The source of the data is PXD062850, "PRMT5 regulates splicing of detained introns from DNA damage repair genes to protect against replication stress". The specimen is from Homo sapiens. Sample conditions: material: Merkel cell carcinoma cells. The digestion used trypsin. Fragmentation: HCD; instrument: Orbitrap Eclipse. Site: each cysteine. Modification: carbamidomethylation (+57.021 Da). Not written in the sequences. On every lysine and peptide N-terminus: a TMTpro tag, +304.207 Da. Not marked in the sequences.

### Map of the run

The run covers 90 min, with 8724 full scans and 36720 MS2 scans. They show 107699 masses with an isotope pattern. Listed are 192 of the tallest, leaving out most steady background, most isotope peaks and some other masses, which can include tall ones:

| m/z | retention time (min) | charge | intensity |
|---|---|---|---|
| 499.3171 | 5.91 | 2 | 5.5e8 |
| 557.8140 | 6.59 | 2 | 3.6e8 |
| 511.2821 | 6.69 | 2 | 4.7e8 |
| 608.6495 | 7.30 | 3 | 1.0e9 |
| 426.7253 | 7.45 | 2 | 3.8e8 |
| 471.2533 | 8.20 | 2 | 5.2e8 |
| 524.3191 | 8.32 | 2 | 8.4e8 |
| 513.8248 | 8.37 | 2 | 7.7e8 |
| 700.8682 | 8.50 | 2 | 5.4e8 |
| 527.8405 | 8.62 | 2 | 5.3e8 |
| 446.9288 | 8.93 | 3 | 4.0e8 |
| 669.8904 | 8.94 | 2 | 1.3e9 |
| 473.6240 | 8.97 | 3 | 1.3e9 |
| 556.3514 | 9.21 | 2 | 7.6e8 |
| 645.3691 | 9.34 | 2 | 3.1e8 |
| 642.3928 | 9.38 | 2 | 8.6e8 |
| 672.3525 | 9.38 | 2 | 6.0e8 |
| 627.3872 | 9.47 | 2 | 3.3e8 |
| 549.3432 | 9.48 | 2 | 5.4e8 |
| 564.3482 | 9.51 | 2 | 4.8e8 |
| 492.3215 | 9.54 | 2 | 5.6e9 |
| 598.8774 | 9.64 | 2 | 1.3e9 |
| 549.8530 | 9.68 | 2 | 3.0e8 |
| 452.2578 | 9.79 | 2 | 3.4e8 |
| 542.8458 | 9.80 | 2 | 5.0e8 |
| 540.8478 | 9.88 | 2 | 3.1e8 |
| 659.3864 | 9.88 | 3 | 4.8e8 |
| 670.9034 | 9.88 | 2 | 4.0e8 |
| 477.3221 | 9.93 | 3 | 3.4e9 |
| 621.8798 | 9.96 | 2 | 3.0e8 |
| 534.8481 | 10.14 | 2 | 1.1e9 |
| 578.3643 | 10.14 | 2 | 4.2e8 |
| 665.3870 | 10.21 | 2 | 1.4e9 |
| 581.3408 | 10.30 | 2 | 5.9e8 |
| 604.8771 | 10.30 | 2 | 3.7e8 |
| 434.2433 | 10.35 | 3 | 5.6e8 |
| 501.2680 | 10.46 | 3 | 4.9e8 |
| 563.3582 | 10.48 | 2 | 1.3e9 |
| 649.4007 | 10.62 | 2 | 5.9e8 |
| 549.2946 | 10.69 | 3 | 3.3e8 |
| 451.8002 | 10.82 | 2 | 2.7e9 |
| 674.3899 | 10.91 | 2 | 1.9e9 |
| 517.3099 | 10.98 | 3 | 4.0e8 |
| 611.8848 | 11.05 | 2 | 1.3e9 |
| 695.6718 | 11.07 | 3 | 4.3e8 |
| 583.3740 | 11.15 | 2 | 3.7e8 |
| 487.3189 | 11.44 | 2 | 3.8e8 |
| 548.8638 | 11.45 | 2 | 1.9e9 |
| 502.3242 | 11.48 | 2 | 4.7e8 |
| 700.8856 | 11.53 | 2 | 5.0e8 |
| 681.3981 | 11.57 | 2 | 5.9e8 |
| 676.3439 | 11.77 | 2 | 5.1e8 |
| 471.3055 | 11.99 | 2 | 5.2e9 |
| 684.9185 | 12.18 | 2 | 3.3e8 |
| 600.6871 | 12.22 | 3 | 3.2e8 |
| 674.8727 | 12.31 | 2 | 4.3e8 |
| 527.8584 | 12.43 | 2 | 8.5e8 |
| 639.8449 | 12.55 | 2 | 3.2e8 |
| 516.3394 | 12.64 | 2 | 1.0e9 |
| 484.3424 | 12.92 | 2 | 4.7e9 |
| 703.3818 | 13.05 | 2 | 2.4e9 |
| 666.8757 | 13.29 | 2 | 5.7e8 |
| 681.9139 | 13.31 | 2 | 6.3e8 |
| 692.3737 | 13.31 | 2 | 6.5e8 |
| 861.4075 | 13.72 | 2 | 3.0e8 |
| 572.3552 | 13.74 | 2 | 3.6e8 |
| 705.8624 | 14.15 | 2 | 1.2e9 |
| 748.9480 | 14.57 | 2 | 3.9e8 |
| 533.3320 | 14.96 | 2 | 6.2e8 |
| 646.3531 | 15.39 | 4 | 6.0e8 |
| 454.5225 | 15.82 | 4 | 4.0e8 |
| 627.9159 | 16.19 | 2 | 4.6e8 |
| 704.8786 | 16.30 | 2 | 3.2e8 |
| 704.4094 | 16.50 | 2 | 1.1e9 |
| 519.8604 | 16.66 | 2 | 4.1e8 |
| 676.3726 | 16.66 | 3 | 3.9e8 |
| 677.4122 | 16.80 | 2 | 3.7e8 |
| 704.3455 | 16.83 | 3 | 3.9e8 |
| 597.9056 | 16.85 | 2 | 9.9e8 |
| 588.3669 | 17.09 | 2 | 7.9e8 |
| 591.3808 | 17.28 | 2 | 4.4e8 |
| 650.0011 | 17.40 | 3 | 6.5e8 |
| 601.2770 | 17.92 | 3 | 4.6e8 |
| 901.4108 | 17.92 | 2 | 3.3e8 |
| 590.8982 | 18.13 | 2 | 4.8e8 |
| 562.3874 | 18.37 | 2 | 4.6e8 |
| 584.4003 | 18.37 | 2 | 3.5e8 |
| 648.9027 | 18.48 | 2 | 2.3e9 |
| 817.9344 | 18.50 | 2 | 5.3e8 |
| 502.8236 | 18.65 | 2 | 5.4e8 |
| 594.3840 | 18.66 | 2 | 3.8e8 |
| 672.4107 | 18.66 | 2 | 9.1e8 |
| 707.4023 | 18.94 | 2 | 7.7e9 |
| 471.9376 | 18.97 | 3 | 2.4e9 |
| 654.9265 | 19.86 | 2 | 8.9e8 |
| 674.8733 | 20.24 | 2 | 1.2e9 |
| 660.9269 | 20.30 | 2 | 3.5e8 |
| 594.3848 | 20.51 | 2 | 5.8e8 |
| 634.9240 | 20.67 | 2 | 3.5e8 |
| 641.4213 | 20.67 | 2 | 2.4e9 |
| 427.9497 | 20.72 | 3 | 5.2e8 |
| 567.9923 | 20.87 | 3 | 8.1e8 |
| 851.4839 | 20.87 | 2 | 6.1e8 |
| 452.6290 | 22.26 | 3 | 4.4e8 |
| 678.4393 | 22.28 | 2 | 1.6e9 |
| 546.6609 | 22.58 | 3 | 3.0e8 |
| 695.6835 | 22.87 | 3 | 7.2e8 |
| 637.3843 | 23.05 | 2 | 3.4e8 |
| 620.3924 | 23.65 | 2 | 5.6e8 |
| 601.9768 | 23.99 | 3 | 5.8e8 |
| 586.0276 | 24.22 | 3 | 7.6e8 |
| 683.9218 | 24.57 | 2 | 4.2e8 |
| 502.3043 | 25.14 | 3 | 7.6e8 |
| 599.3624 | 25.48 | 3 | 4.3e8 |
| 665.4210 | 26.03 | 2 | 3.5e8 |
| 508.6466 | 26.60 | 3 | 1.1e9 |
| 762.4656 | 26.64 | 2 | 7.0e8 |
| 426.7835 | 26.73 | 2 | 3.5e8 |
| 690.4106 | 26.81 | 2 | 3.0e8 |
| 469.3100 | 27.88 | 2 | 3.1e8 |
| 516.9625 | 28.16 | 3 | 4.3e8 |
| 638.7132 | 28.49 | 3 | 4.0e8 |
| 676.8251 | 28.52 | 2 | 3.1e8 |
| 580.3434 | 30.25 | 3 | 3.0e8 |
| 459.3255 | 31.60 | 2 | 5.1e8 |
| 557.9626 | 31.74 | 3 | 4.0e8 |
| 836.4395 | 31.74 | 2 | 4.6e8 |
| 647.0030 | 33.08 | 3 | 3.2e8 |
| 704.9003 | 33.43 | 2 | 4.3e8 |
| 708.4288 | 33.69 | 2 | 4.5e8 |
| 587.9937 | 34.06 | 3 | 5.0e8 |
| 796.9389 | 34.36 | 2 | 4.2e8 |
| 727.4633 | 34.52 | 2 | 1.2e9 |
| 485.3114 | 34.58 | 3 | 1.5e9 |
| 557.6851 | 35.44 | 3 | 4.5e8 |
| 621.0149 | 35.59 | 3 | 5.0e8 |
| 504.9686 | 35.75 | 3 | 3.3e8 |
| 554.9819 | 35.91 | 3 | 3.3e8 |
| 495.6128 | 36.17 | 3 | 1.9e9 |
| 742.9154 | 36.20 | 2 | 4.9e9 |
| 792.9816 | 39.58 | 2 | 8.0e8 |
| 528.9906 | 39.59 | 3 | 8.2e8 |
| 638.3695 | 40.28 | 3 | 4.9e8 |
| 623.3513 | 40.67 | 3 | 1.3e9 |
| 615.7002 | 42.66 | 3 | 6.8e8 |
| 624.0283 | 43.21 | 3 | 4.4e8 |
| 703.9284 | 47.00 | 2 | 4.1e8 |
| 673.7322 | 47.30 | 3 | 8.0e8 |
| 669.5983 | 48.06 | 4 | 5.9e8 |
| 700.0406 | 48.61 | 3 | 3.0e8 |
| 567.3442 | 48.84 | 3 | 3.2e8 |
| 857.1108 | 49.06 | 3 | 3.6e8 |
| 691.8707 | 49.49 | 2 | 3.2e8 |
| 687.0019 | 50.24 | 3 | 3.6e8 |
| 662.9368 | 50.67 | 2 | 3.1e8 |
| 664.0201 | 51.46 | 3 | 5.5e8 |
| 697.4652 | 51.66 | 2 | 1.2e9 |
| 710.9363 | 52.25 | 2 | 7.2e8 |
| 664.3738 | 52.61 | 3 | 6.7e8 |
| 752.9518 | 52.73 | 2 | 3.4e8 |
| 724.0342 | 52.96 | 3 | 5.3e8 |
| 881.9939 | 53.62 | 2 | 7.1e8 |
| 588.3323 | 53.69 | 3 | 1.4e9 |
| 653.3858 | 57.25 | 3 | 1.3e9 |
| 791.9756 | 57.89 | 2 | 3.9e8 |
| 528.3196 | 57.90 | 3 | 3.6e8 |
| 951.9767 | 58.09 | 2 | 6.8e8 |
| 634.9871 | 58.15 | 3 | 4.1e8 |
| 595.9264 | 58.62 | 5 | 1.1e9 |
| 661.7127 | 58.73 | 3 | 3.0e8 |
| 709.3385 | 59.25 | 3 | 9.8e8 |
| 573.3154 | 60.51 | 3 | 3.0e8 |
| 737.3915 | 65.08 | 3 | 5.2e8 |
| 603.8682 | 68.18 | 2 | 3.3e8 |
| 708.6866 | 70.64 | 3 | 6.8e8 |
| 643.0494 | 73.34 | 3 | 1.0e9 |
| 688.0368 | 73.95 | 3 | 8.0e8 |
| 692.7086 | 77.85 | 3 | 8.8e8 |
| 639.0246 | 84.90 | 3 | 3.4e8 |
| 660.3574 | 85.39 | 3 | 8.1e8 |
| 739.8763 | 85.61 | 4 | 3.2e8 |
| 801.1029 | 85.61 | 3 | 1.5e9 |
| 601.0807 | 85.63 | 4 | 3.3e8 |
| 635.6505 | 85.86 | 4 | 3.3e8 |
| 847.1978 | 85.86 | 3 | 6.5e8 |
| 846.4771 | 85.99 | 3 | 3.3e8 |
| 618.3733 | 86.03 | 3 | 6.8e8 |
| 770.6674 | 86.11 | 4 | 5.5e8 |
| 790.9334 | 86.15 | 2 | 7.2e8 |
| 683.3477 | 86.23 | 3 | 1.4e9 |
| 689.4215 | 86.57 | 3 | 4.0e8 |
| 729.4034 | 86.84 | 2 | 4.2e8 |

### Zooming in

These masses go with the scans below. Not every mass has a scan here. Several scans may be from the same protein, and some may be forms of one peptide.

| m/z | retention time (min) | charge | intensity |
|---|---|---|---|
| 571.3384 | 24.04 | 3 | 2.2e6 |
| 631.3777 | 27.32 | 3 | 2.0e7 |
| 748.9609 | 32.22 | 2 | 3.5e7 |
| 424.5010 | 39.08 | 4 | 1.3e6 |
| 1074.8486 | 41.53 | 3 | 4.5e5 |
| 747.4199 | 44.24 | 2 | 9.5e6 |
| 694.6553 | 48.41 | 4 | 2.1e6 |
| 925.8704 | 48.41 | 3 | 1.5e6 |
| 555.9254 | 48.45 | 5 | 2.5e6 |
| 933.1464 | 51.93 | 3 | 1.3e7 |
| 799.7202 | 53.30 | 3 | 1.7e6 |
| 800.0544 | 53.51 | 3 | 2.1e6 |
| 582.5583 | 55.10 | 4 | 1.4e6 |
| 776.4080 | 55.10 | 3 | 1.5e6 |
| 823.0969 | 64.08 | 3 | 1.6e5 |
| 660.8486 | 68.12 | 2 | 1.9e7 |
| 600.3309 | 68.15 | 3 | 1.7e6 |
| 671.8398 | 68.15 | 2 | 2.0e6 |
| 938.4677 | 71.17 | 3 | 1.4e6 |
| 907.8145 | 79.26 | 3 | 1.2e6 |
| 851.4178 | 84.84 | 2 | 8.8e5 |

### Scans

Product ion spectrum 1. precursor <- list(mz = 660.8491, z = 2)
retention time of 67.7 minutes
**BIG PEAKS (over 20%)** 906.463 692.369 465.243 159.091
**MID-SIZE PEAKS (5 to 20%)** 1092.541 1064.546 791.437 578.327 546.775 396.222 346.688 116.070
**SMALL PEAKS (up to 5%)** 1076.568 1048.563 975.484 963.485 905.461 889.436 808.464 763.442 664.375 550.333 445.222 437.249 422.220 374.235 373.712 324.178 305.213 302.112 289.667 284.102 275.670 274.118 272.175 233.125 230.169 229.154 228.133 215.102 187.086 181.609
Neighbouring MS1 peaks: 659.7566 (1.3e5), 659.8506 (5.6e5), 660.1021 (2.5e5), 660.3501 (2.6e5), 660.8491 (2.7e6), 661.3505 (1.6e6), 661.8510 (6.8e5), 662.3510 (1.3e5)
Proposed sequence: CLNVDWIP
Confidence in the match: confident, 99%
Assignments:
116.07  y1
159.09  W immonium
215.10  internal-VD
228.13  internal-LN
229.15  y2
274.12  internal-DW-CO
302.11  internal-DW
305.21  intact tag
437.25  a1
465.24  b1
550.33  a2
578.33  b2
664.38  a3
692.37  b3
763.44  a4
791.44  b4
889.44  b5-NH3
906.46  b5
1064.55  a6
1092.54  b6

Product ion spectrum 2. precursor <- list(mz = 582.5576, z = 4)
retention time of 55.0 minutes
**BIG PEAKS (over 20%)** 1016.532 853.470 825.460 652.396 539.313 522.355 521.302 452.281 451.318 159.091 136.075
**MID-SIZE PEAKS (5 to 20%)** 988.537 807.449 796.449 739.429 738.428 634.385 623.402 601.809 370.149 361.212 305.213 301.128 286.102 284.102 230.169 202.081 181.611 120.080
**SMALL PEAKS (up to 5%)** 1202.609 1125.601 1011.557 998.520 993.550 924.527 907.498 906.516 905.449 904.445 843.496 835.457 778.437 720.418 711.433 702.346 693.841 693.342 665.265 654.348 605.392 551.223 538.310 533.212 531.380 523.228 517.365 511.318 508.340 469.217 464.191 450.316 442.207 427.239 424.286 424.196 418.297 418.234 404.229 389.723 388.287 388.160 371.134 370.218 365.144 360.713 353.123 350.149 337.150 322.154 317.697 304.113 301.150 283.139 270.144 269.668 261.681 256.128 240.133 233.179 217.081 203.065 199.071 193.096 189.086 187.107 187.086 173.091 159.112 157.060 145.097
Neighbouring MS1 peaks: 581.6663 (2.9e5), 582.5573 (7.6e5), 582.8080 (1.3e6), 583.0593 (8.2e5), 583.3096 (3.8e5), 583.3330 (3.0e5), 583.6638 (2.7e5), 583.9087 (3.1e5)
Proposed sequence: FSLSGGYWNSVSDTAK
Confidence in the match: confident, 99%
Assignments:
120.08  F immonium
136.08  Y immonium
145.10  internal-TA-CO
159.09  W immonium
159.11  internal-SV-CO
173.09  internal-TA
187.11  internal-SV
189.09  internal-DT-CO
199.07  internal-DT-H2O
202.08  internal-NS
203.07  internal-SD
217.08  internal-DT
261.68  y2++
283.14  internal-NSV-H2O
286.10  internal-SDT-H2O
301.13  internal-WN
301.15  internal-NSV
304.11  internal-SDT
305.21  intact tag
322.15  internal-YW-CO
350.15  internal-YW
360.71  y4-H2O++
365.14  internal-SGGY
370.15  internal-WNS-H2O
388.16  internal-WNS
404.23  y5-H2O++
424.29  a1
451.32  y1
452.28  b1
464.19  internal-YWN
511.32  a2
521.30  b2-H2O
522.36  y2
539.31  b2
551.22  internal-YWNS
605.39  y3-H2O
623.40  y3
634.39  b3-H2O
652.40  b3
711.43  a4
720.42  y4-H2O
738.43  y4
739.43  b4
778.44  b5-H2O
796.45  b5
807.45  y5-H2O
825.46  y5
835.46  b6-H2O
853.47  b6
906.52  y6-H2O
907.50  y6-NH3
924.53  y6
988.54  a7
993.55  y7-H2O
998.52  b7-H2O
1011.56  y7
1016.53  b7
1125.60  y8
1202.61  b8

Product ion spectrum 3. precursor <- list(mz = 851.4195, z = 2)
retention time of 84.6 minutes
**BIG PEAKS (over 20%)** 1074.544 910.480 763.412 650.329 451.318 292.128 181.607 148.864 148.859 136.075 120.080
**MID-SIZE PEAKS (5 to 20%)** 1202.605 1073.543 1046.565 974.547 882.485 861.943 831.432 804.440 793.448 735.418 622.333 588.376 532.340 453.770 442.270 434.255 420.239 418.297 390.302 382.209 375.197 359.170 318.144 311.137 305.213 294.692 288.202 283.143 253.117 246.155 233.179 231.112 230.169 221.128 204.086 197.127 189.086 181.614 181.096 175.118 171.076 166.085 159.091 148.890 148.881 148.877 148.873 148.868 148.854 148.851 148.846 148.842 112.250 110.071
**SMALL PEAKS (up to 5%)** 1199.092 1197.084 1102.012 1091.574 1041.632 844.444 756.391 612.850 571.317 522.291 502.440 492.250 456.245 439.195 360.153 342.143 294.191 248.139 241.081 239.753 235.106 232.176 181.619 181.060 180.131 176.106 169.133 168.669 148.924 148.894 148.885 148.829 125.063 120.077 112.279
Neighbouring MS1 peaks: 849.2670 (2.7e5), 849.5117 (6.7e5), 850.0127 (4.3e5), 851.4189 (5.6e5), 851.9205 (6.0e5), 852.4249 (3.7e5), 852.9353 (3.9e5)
Proposed sequence: DTEIFYQFTSF
Confidence in the match: confident, 99%
Assignments:
120.08  F immonium
136.08  Y immonium
166.09  y1
235.11  y2-H2O
253.12  y2
305.21  intact tag
420.24  b1
439.20  internal-FYQ
622.33  a3
650.33  b3
735.42  a4
763.41  b4
882.49  a5
910.48  b5
1073.54  b6

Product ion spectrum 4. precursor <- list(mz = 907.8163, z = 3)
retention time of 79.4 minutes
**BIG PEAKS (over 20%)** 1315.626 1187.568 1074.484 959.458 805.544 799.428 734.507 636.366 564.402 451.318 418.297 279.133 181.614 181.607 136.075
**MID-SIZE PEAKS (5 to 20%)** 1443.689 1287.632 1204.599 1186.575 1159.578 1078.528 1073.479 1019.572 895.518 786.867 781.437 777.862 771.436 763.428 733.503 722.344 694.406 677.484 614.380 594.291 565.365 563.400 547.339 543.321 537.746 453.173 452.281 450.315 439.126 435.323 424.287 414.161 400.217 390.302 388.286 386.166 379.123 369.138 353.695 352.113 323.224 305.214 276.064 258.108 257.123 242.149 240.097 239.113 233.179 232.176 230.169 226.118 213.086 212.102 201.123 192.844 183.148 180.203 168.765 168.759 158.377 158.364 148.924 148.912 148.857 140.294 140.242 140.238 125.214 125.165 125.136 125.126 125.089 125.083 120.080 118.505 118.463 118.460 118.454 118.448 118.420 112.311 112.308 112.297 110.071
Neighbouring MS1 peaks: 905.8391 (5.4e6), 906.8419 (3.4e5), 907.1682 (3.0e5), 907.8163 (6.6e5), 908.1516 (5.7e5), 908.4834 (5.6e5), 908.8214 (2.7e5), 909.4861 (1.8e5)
Proposed sequence: LW[Dioxidation]YCDLQQESSGIAGILK
Confidence in the match: probable, 90%
Assignments:
136.08  Y immonium
240.10  internal-QE-H2O
242.15  internal-LQ
257.12  internal-QQ
258.11  internal-QE
276.06  internal-CD
305.21  intact tag
386.17  internal-QQE
390.30  a1
418.30  b1
439.13  internal-YCD
451.32  y1
564.40  y2
636.37  b2
677.48  y3
734.51  y4
771.44  a3
799.43  b3
805.54  y5
959.46  b4
1074.48  b5
1159.58  a6
1187.57  b6
1287.63  a7
1315.63  b7
1443.69  b8

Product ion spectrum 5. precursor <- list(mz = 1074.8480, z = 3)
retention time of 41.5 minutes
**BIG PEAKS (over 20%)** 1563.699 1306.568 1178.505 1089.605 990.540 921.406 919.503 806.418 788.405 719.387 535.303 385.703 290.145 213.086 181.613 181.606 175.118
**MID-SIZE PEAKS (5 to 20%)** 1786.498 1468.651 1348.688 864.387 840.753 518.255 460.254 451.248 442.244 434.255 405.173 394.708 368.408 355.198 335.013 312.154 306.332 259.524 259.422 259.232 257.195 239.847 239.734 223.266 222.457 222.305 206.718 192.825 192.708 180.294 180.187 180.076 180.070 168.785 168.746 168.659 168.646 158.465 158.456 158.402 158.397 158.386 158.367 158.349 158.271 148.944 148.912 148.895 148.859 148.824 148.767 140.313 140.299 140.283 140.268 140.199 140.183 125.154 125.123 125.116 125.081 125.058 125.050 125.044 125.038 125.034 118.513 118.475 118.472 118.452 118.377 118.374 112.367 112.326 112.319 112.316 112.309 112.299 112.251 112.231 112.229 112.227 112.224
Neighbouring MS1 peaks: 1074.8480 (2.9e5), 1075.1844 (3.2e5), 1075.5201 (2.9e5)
Proposed sequence: ETPSSLAVGSDPDVGSLQEQGSCVLDDR
Confidence in the match: confident, 99%
Assignments:
175.12  y1
290.15  y2
312.15  internal-PDV
405.17  y3
434.26  b1
518.26  y4
535.30  b2
719.39  b4
788.41  b5-H2O
806.42  b5
864.39  y7
919.50  b6
921.41  y8
990.54  b7
1089.61  b8
1178.51  y10
1306.57  y11
1348.69  b11
1563.70  y14

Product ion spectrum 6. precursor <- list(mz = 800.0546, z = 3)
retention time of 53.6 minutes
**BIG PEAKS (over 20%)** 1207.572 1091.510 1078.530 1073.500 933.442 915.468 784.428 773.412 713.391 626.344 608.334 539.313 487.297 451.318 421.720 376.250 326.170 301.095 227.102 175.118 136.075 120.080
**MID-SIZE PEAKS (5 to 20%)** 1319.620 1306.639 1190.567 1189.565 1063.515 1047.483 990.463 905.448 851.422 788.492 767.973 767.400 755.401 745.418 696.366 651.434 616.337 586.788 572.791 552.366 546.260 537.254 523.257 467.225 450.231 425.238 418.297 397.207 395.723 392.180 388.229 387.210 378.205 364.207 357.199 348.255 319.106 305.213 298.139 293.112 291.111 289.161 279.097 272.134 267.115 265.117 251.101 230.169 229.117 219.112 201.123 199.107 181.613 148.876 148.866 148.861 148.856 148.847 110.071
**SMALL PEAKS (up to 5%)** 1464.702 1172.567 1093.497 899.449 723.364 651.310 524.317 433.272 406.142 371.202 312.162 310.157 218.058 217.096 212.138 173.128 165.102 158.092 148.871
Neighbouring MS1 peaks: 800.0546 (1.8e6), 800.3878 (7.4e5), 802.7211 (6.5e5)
Proposed sequence: AYSFCGTVEYMAPEVVNR via the M+1 peak
Confidence in the match: confident, 99%
Assignments:
120.08  F immonium
136.08  Y immonium
158.09  y1-NH3
173.13  internal-TV-CO
175.12  y1
199.11  internal-PE-CO
201.12  internal-TV
218.06  internal-CG
227.10  internal-PE
229.12  internal-VE
251.10  internal-YS
265.12  internal-EY-CO
272.13  y2-NH3
289.16  y2
293.11  internal-EY
298.14  internal-APE
301.10  internal-CGT-H2O
305.21  intact tag
319.11  internal-CGT
326.17  internal-PEV
348.26  a1
357.20  y6++
371.20  y3-NH3
376.25  b1
388.23  y3
392.18  internal-VEY
397.21  internal-APEV
425.24  internal-PEVV
487.30  y4
539.31  b2
608.33  b3-H2O
616.34  y5
626.34  b3
696.37  y6-NH3
713.39  y6
745.42  a4
755.40  b4-H2O
767.40  y7-NH3
773.41  b4
784.43  y7
905.45  a5
915.47  y8
933.44  b5
990.46  b6
1063.52  a7
1073.50  b7-H2O
1078.53  y9
1091.51  b7
1172.57  b8-H2O
1189.57  y10-H2O
1190.57  b8
1207.57  y10
1306.64  y11
1319.62  b9
1464.70  y13

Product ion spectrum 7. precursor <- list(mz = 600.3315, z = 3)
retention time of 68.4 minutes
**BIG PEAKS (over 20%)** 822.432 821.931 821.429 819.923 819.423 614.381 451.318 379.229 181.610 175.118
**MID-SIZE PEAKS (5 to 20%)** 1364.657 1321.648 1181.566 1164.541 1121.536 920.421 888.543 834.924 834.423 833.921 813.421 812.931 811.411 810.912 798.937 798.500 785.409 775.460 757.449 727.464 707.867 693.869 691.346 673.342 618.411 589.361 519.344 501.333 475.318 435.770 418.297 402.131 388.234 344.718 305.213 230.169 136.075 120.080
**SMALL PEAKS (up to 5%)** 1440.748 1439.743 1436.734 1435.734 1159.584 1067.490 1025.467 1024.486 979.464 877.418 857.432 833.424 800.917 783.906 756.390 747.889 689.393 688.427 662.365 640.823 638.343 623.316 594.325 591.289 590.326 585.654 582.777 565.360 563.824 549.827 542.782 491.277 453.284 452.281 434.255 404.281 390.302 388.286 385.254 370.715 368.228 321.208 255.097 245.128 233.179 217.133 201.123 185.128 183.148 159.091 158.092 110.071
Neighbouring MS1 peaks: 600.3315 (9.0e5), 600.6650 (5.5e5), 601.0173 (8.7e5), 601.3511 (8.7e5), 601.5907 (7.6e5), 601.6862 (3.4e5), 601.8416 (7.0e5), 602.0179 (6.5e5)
Proposed sequence: ITVPFLEQCPIR + a sodium ion in place of a proton (+21.982 Da) (site open)
Confidence in the match: probable, 90%
Assignments:
120.08  F immonium
158.09  y1-NH3
175.12  y1
305.21  intact tag
368.23  y3-NH3
385.25  y3
390.30  a1
418.30  b1
501.33  b2-H2O
519.34  b2
582.78  y9-NH3++
591.29  y9++
594.33  precursor-H2O+++
618.41  b3
640.82  y10++
673.34  y5
691.35  y11++
920.42  y7-NH3
1067.49  y8-NH3
1164.54  y9-NH3
1181.57  y9
1364.66  y11-NH3

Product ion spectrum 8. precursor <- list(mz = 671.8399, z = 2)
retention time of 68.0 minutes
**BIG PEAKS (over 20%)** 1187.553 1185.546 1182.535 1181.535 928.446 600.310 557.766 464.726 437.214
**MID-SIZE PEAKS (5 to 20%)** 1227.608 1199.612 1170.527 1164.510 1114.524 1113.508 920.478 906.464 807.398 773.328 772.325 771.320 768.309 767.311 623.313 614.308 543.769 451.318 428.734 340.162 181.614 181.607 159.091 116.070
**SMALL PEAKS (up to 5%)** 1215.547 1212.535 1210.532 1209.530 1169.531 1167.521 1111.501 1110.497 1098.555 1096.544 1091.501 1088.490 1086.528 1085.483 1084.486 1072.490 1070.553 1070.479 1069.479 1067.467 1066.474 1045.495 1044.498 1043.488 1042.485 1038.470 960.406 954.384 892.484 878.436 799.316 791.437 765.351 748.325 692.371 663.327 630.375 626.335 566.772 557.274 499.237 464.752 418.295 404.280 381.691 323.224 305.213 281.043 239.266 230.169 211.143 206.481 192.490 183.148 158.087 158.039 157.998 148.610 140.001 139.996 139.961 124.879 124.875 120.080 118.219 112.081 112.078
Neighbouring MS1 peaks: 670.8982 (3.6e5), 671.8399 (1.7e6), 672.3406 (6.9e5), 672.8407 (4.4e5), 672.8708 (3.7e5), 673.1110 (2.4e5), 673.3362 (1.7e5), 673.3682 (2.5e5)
Proposed sequence: CLNVDWIP plus a sodium ion in place of a proton (+21.982 Da), site not determined
Confidence in the match: possible, 40%
Assignments:
116.07  y1
159.09  W immonium
211.14  y2-H2O
305.21  intact tag
663.33  precursor-NH3++
692.37  b3
748.33  y6-NH3
765.35  y6
791.44  b4
878.44  y7
928.45  b5
1086.53  a6
1114.52  b6
1199.61  a7
1227.61  b7

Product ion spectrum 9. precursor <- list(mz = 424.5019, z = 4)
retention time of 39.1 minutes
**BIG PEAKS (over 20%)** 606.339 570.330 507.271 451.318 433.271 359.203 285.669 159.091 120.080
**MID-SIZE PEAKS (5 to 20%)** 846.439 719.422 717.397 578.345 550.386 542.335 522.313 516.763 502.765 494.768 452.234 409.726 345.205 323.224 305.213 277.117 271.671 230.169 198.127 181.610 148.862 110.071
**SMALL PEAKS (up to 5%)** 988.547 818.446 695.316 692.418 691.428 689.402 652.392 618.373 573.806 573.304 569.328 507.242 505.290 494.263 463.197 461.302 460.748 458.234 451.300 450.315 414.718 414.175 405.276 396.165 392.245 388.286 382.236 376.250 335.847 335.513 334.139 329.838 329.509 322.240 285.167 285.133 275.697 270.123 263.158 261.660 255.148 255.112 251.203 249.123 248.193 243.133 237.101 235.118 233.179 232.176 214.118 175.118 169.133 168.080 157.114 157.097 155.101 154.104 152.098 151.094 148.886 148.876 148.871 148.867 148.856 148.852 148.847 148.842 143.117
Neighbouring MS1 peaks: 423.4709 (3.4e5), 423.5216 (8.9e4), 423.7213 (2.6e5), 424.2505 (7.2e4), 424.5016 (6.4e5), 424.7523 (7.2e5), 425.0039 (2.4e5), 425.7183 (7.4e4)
Proposed sequence: QHFEWLVK
Confidence in the match: confident, 99%
Assignments:
110.07  H immonium
120.08  F immonium
159.09  W immonium
249.12  internal-FE-CO
275.70  y2++
277.12  internal-FE
285.13  internal-HF
285.67  b2++
305.21  intact tag
359.20  b3++
396.17  internal-HFE-H2O
405.28  a1
414.18  internal-HFE
414.72  b4-H2O++
433.27  b1
451.32  y1
463.20  internal-FEW
516.76  b5++
542.34  a2
550.39  y2
570.33  b2
573.30  b6++
689.40  a3
717.40  b3
818.45  a4
846.44  b4

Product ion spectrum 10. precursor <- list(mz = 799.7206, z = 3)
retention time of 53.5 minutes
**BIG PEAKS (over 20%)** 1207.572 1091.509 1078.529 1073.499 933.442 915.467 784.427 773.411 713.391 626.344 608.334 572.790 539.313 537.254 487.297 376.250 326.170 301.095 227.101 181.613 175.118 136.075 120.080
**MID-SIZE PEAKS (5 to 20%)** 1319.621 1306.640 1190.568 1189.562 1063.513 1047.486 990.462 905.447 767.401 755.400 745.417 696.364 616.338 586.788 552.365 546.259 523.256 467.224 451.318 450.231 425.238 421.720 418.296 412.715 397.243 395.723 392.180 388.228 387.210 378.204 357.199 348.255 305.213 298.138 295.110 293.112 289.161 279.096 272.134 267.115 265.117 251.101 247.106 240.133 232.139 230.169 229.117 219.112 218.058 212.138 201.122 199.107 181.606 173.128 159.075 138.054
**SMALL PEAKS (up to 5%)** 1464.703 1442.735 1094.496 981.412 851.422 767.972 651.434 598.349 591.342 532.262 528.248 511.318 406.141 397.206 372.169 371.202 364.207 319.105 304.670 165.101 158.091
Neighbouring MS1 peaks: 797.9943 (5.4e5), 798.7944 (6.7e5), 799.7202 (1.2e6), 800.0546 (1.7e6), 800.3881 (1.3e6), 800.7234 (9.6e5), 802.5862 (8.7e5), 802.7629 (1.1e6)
Proposed sequence: AYSFCGTVEYMAPEVVNR
Confidence in the match: confident, 99%
Assignments:
120.08  F immonium
136.08  Y immonium
158.09  y1-NH3
159.08  internal-GT
173.13  internal-TV-CO
175.12  y1
199.11  internal-PE-CO
201.12  internal-TV
218.06  internal-CG
227.10  internal-PE
229.12  internal-VE
251.10  internal-YS
265.12  internal-EY-CO
267.12  internal-YM-CO
272.13  y2-NH3
289.16  y2
293.11  internal-EY
295.11  internal-YM
298.14  internal-APE
301.10  internal-CGT-H2O
305.21  intact tag
319.11  internal-CGT
326.17  internal-PEV
348.26  a1
357.20  y6++
371.20  y3-NH3
376.25  b1
388.23  y3
392.18  internal-VEY
397.21  internal-APEV
425.24  internal-PEVV
487.30  y4
511.32  a2
539.31  b2
598.35  a3
608.33  b3-H2O
616.34  y5
626.34  b3
696.36  y6-NH3
713.39  y6
745.42  a4
755.40  b4-H2O
767.40  y7-NH3
773.41  b4
784.43  y7
905.45  a5
915.47  y8
933.44  b5
990.46  b6
1063.51  a7
1073.50  b7-H2O
1078.53  y9
1091.51  b7
1189.56  y10-H2O
1190.57  b8
1207.57  y10
1306.64  y11
1319.62  b9
1464.70  y13

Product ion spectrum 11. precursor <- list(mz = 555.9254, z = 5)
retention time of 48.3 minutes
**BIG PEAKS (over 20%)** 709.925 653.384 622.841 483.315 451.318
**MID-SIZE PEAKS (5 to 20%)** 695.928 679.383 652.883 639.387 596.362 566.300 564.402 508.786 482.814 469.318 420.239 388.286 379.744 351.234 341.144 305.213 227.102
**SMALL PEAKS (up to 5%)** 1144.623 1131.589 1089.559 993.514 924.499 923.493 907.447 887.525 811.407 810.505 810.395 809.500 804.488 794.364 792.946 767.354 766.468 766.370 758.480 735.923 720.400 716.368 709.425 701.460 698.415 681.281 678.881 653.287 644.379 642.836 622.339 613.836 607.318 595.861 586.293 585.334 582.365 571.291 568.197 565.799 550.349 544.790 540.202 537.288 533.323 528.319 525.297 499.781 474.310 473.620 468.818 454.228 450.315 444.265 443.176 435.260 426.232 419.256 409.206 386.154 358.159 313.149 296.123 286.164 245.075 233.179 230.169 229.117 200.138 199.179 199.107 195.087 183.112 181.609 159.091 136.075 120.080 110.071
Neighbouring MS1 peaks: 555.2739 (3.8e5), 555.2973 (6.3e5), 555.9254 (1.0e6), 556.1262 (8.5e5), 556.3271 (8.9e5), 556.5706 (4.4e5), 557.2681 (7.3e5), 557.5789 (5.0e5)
Proposed sequence: DLKPENILLDEEGHIK
Confidence in the match: confident, 99%
Assignments:
110.07  H immonium
195.09  internal-GH
199.11  internal-PE-CO
227.10  internal-PE
229.12  internal-LD
245.08  internal-DE
305.21  intact tag
341.14  internal-PEN
351.23  y3++
358.16  internal-LDE
379.74  y4++
420.24  b1
435.26  y5-H2O++
444.27  y5++
451.32  y1
454.23  internal-PENI
474.31  b3-H2O++
483.32  b3++
499.78  y6-H2O++
508.79  y6++
533.32  b2
564.40  y2
566.30  y7++
596.36  b5++
613.84  y8-H2O++
622.84  y8++
644.38  b6-H2O++
653.38  b6++
679.38  y9++
701.46  y3
709.93  b7++
735.92  y10++
758.48  y4
766.47  b8++
792.95  y11++
887.53  y5
1131.59  y7

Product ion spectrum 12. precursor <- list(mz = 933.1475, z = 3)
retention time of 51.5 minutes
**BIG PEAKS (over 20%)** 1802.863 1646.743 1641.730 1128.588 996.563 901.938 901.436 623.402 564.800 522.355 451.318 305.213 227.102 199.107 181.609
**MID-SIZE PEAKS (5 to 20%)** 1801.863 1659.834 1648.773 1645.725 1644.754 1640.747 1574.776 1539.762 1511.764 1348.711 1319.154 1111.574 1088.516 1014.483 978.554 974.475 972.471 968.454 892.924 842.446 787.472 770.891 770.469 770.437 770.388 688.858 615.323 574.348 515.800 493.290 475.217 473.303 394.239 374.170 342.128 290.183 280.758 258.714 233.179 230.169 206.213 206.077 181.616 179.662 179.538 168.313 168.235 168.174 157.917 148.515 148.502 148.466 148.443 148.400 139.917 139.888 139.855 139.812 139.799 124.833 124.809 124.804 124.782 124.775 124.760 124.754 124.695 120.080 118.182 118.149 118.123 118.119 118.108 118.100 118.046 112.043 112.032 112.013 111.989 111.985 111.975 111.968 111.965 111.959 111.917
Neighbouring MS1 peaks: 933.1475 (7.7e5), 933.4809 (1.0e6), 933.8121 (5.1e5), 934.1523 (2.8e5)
Proposed sequence: PATGRPEDTFYFDPEFTAK
Confidence in the match: confident, 99%
Assignments:
120.08  F immonium
305.21  intact tag
342.13  internal-PED
374.17  internal-PEF
394.24  b5++
451.32  y1
473.30  b2
475.22  internal-PEFT
522.36  y2
564.80  b8++
574.35  b3
615.32  b9++
623.40  y3
688.86  b10++
770.39  b11++
770.44  b5-NH3
770.47  y4
770.89  b11++ isotope
787.47  b5
901.44  b13++
901.94  b13++ isotope
978.55  y6-H2O
996.56  y6
1014.48  b15++
1128.59  b8
1539.76  b11
1801.86  b13
1802.86  b13 isotope

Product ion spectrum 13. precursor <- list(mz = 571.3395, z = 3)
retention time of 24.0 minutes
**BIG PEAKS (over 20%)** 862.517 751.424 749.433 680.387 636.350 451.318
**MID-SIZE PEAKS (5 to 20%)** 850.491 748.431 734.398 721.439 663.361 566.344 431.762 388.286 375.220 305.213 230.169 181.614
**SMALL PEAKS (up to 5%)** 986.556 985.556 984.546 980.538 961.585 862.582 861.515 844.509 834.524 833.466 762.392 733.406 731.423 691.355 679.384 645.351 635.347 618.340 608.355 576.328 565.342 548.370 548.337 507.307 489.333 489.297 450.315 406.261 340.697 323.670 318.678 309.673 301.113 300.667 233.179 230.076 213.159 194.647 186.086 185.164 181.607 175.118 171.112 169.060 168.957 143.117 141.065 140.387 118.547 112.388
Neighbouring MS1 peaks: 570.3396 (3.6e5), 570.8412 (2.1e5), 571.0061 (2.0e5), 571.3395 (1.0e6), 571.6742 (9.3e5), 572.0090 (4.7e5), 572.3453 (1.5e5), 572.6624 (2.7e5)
Proposed sequence: TTEILVANDK
Confidence in the match: confident, 99%
Assignments:
143.12  internal-VA-CO
171.11  internal-VA
185.16  internal-LV-CO
186.09  internal-AN
213.16  internal-LV
230.08  internal-ND
301.11  internal-AND
305.21  intact tag
340.70  y3++
406.26  b1
451.32  y1
489.30  b2-H2O
507.31  b2
548.34  y2-H2O
566.34  y2
608.36  a3
618.34  b3-H2O
636.35  b3
663.36  y3-NH3
680.39  y3
721.44  a4
731.42  b4-H2O
733.41  y4-H2O
734.40  y4-NH3
749.43  b4
751.42  y4
833.47  y5-NH3
834.52  a5
844.51  b5-H2O
850.49  y5
862.52  b5
961.59  b6

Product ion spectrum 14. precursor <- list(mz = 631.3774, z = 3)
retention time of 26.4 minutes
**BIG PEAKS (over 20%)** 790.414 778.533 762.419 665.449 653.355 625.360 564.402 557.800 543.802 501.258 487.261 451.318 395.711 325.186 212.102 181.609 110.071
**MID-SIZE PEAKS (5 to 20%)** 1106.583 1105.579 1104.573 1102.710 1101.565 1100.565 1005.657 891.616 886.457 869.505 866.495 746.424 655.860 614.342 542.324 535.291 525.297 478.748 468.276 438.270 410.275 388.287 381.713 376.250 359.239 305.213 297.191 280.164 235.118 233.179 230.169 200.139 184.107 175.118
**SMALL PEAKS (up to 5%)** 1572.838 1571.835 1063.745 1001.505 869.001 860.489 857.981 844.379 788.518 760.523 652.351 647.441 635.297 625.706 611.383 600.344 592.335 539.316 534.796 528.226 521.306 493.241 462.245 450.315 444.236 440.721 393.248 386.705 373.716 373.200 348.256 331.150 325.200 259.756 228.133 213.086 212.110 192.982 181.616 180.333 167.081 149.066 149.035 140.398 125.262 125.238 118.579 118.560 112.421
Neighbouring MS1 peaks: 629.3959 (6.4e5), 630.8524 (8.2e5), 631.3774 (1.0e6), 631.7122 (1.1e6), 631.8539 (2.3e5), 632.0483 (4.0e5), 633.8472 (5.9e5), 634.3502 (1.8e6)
Proposed sequence: YGQHPNIITLK
Confidence in the match: confident, 99%
Assignments:
110.07  H immonium
184.11  internal-PN-CO
200.14  internal-NI-CO
212.10  internal-PN
228.13  internal-NI
235.12  internal-HP
305.21  intact tag
325.19  internal-PNI
386.71  b4-H2O++
395.71  b4++
438.27  internal-PNII
444.24  b5++
451.32  y1
462.25  internal-HPNI
468.28  b1
501.26  b6++
525.30  b2
539.32  internal-PNIIT
557.80  b7++
564.40  y2
611.38  y8-H2O++
614.34  b8++
625.36  a3
625.71  precursor-NH3+++
647.44  y3-H2O
653.36  b3
655.86  b9-H2O++
665.45  y3
760.52  y4-H2O
762.42  a4
778.53  y4
790.41  b4
891.62  y5
1001.51  b6
1005.66  y6
1102.71  y7

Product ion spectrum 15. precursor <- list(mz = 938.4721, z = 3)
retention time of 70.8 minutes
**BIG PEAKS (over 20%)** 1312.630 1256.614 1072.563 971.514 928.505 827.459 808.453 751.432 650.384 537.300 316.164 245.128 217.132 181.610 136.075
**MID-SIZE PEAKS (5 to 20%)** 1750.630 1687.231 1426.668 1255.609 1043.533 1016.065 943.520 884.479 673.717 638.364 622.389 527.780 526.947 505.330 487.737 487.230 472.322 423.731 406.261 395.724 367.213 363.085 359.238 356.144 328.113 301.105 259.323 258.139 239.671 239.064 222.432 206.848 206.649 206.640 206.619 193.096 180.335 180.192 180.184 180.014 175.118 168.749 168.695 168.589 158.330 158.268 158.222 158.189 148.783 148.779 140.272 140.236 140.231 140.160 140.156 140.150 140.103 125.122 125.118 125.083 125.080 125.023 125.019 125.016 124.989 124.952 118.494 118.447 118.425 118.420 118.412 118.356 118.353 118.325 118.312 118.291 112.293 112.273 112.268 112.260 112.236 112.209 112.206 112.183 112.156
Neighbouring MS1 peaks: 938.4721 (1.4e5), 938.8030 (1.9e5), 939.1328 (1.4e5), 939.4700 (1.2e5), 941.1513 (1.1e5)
Proposed sequence: TMLTGYTPFANGPDDTPEEILAR
Confidence in the match: confident, 99%
Assignments:
136.08  Y immonium
175.12  y1
316.16  internal-PFA
328.11  internal-PDD
356.14  internal-PEE
359.24  y3
406.26  b1
472.32  y4
487.23  internal-PFANG
537.30  b2
622.39  a3
650.38  b3
751.43  b4
808.45  b5
827.46  y7
928.51  y8
943.52  a6
971.51  b6
1043.53  y9
1072.56  b7
1255.61  y11
1256.61  y11 isotope
1312.63  y12
1426.67  y13

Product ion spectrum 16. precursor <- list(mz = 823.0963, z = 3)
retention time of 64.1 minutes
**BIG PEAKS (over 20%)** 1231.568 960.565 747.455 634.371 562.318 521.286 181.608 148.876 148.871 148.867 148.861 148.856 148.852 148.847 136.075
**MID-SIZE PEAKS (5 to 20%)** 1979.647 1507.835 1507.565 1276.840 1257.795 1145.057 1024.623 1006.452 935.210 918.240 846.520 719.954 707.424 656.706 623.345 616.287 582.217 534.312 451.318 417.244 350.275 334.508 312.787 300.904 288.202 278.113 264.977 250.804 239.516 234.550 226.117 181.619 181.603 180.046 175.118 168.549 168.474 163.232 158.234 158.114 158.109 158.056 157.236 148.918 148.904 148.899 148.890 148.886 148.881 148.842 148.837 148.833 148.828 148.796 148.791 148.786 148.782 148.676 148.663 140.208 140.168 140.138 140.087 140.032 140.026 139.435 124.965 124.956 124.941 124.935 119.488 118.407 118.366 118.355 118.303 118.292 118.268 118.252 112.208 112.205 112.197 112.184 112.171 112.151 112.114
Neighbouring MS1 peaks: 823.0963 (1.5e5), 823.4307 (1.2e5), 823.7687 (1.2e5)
Proposed sequence: TN[Deamidated]LIVNYLPQNMTQDELR
Confidence in the match: confident, 98%
Assignments:
136.08  Y immonium
175.12  y1
288.20  y2
417.24  y3
521.29  b2
616.29  y10++
634.37  b3
747.46  b4
846.52  b5
960.57  b6
1006.45  y8
1231.57  y10

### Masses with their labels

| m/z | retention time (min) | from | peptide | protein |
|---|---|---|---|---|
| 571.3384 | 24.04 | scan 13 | TTEILVANDK | PASK |
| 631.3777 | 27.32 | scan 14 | YGQHPNIITLK | RPS6KA3 (or a close relative) |
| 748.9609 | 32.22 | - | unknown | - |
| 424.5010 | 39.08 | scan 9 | QHFEWLVK | PREP |
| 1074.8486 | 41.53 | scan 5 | ETPSSLAVGSDPDVGSLQEQGSCVLDDR | PASK |
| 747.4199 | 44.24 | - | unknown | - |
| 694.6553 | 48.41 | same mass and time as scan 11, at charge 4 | DLKPENILLDEEGHIK | RPS6KA3 (or a close relative) |
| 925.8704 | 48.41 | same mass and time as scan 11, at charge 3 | DLKPENILLDEEGHIK | RPS6KA3 (or a close relative) |
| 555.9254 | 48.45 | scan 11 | DLKPENILLDEEGHIK | RPS6KA3 (or a close relative) |
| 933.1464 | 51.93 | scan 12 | PATGRPEDTFYFDPEFTAK | RPS6KA3 |
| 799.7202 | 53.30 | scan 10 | AYSFCGTVEYMAPEVVNR | RPS6KA3 (or a close relative) |
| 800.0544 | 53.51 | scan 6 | AYSFCGTVEYMAPEVVNR via the M+1 peak | RPS6KA3 (or a close relative) |
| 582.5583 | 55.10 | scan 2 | FSLSGGYWNSVSDTAK | RPS6KA3 |
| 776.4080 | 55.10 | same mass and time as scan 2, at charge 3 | FSLSGGYWNSVSDTAK | RPS6KA3 |
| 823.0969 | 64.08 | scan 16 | TN[Deamidated]LIVNYLPQNMTQDELR | ELAVL1 |
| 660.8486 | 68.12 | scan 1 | CLNVDWIP | PREP |
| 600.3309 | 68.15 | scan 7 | ITVPFLEQCPIR and a sodium ion in place of a proton (+21.982 Da), position not fixed by the fragments | PREP |
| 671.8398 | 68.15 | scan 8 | CLNVDWIP and a sodium ion in place of a proton (+21.982 Da), position not fixed by the fragments (only a guess) | PREP, if the peptide is right |
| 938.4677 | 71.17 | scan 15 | TMLTGYTPFANGPDDTPEEILAR | RPS6KA3 |
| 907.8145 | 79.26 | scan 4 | LW[Dioxidation]YCDLQQESSGIAGILK | PREP |
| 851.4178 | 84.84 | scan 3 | DTEIFYQFTSF | PREP |

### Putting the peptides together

- Scans 1, 3, 4, 7 and 9: 5 peptides of Prolyl endopeptidase (PREP, P48147). These scans cover residues 49-60, 261-278, 391-401, 606-613 and 703-710 of its 710 residues. Scan 8 may belong here too.
- Scans 2, 6, 10, 11, 12, 14 and 15: 6 peptides of Ribosomal protein S6 kinase alpha-3 (RPS6KA3, P51812). These scans cover residues 193-208, 225-242, 346-364, 470-480, 610-632 and 638-653 of its 740 residues. 3 of the peptides could also come from a close relative.
- Scans 5 and 13: 2 peptides of PAS domain-containing serine/threonine-protein kinase (PASK, Q96RG2). These scans cover residues 141-150 and 768-795 of its 1323 residues.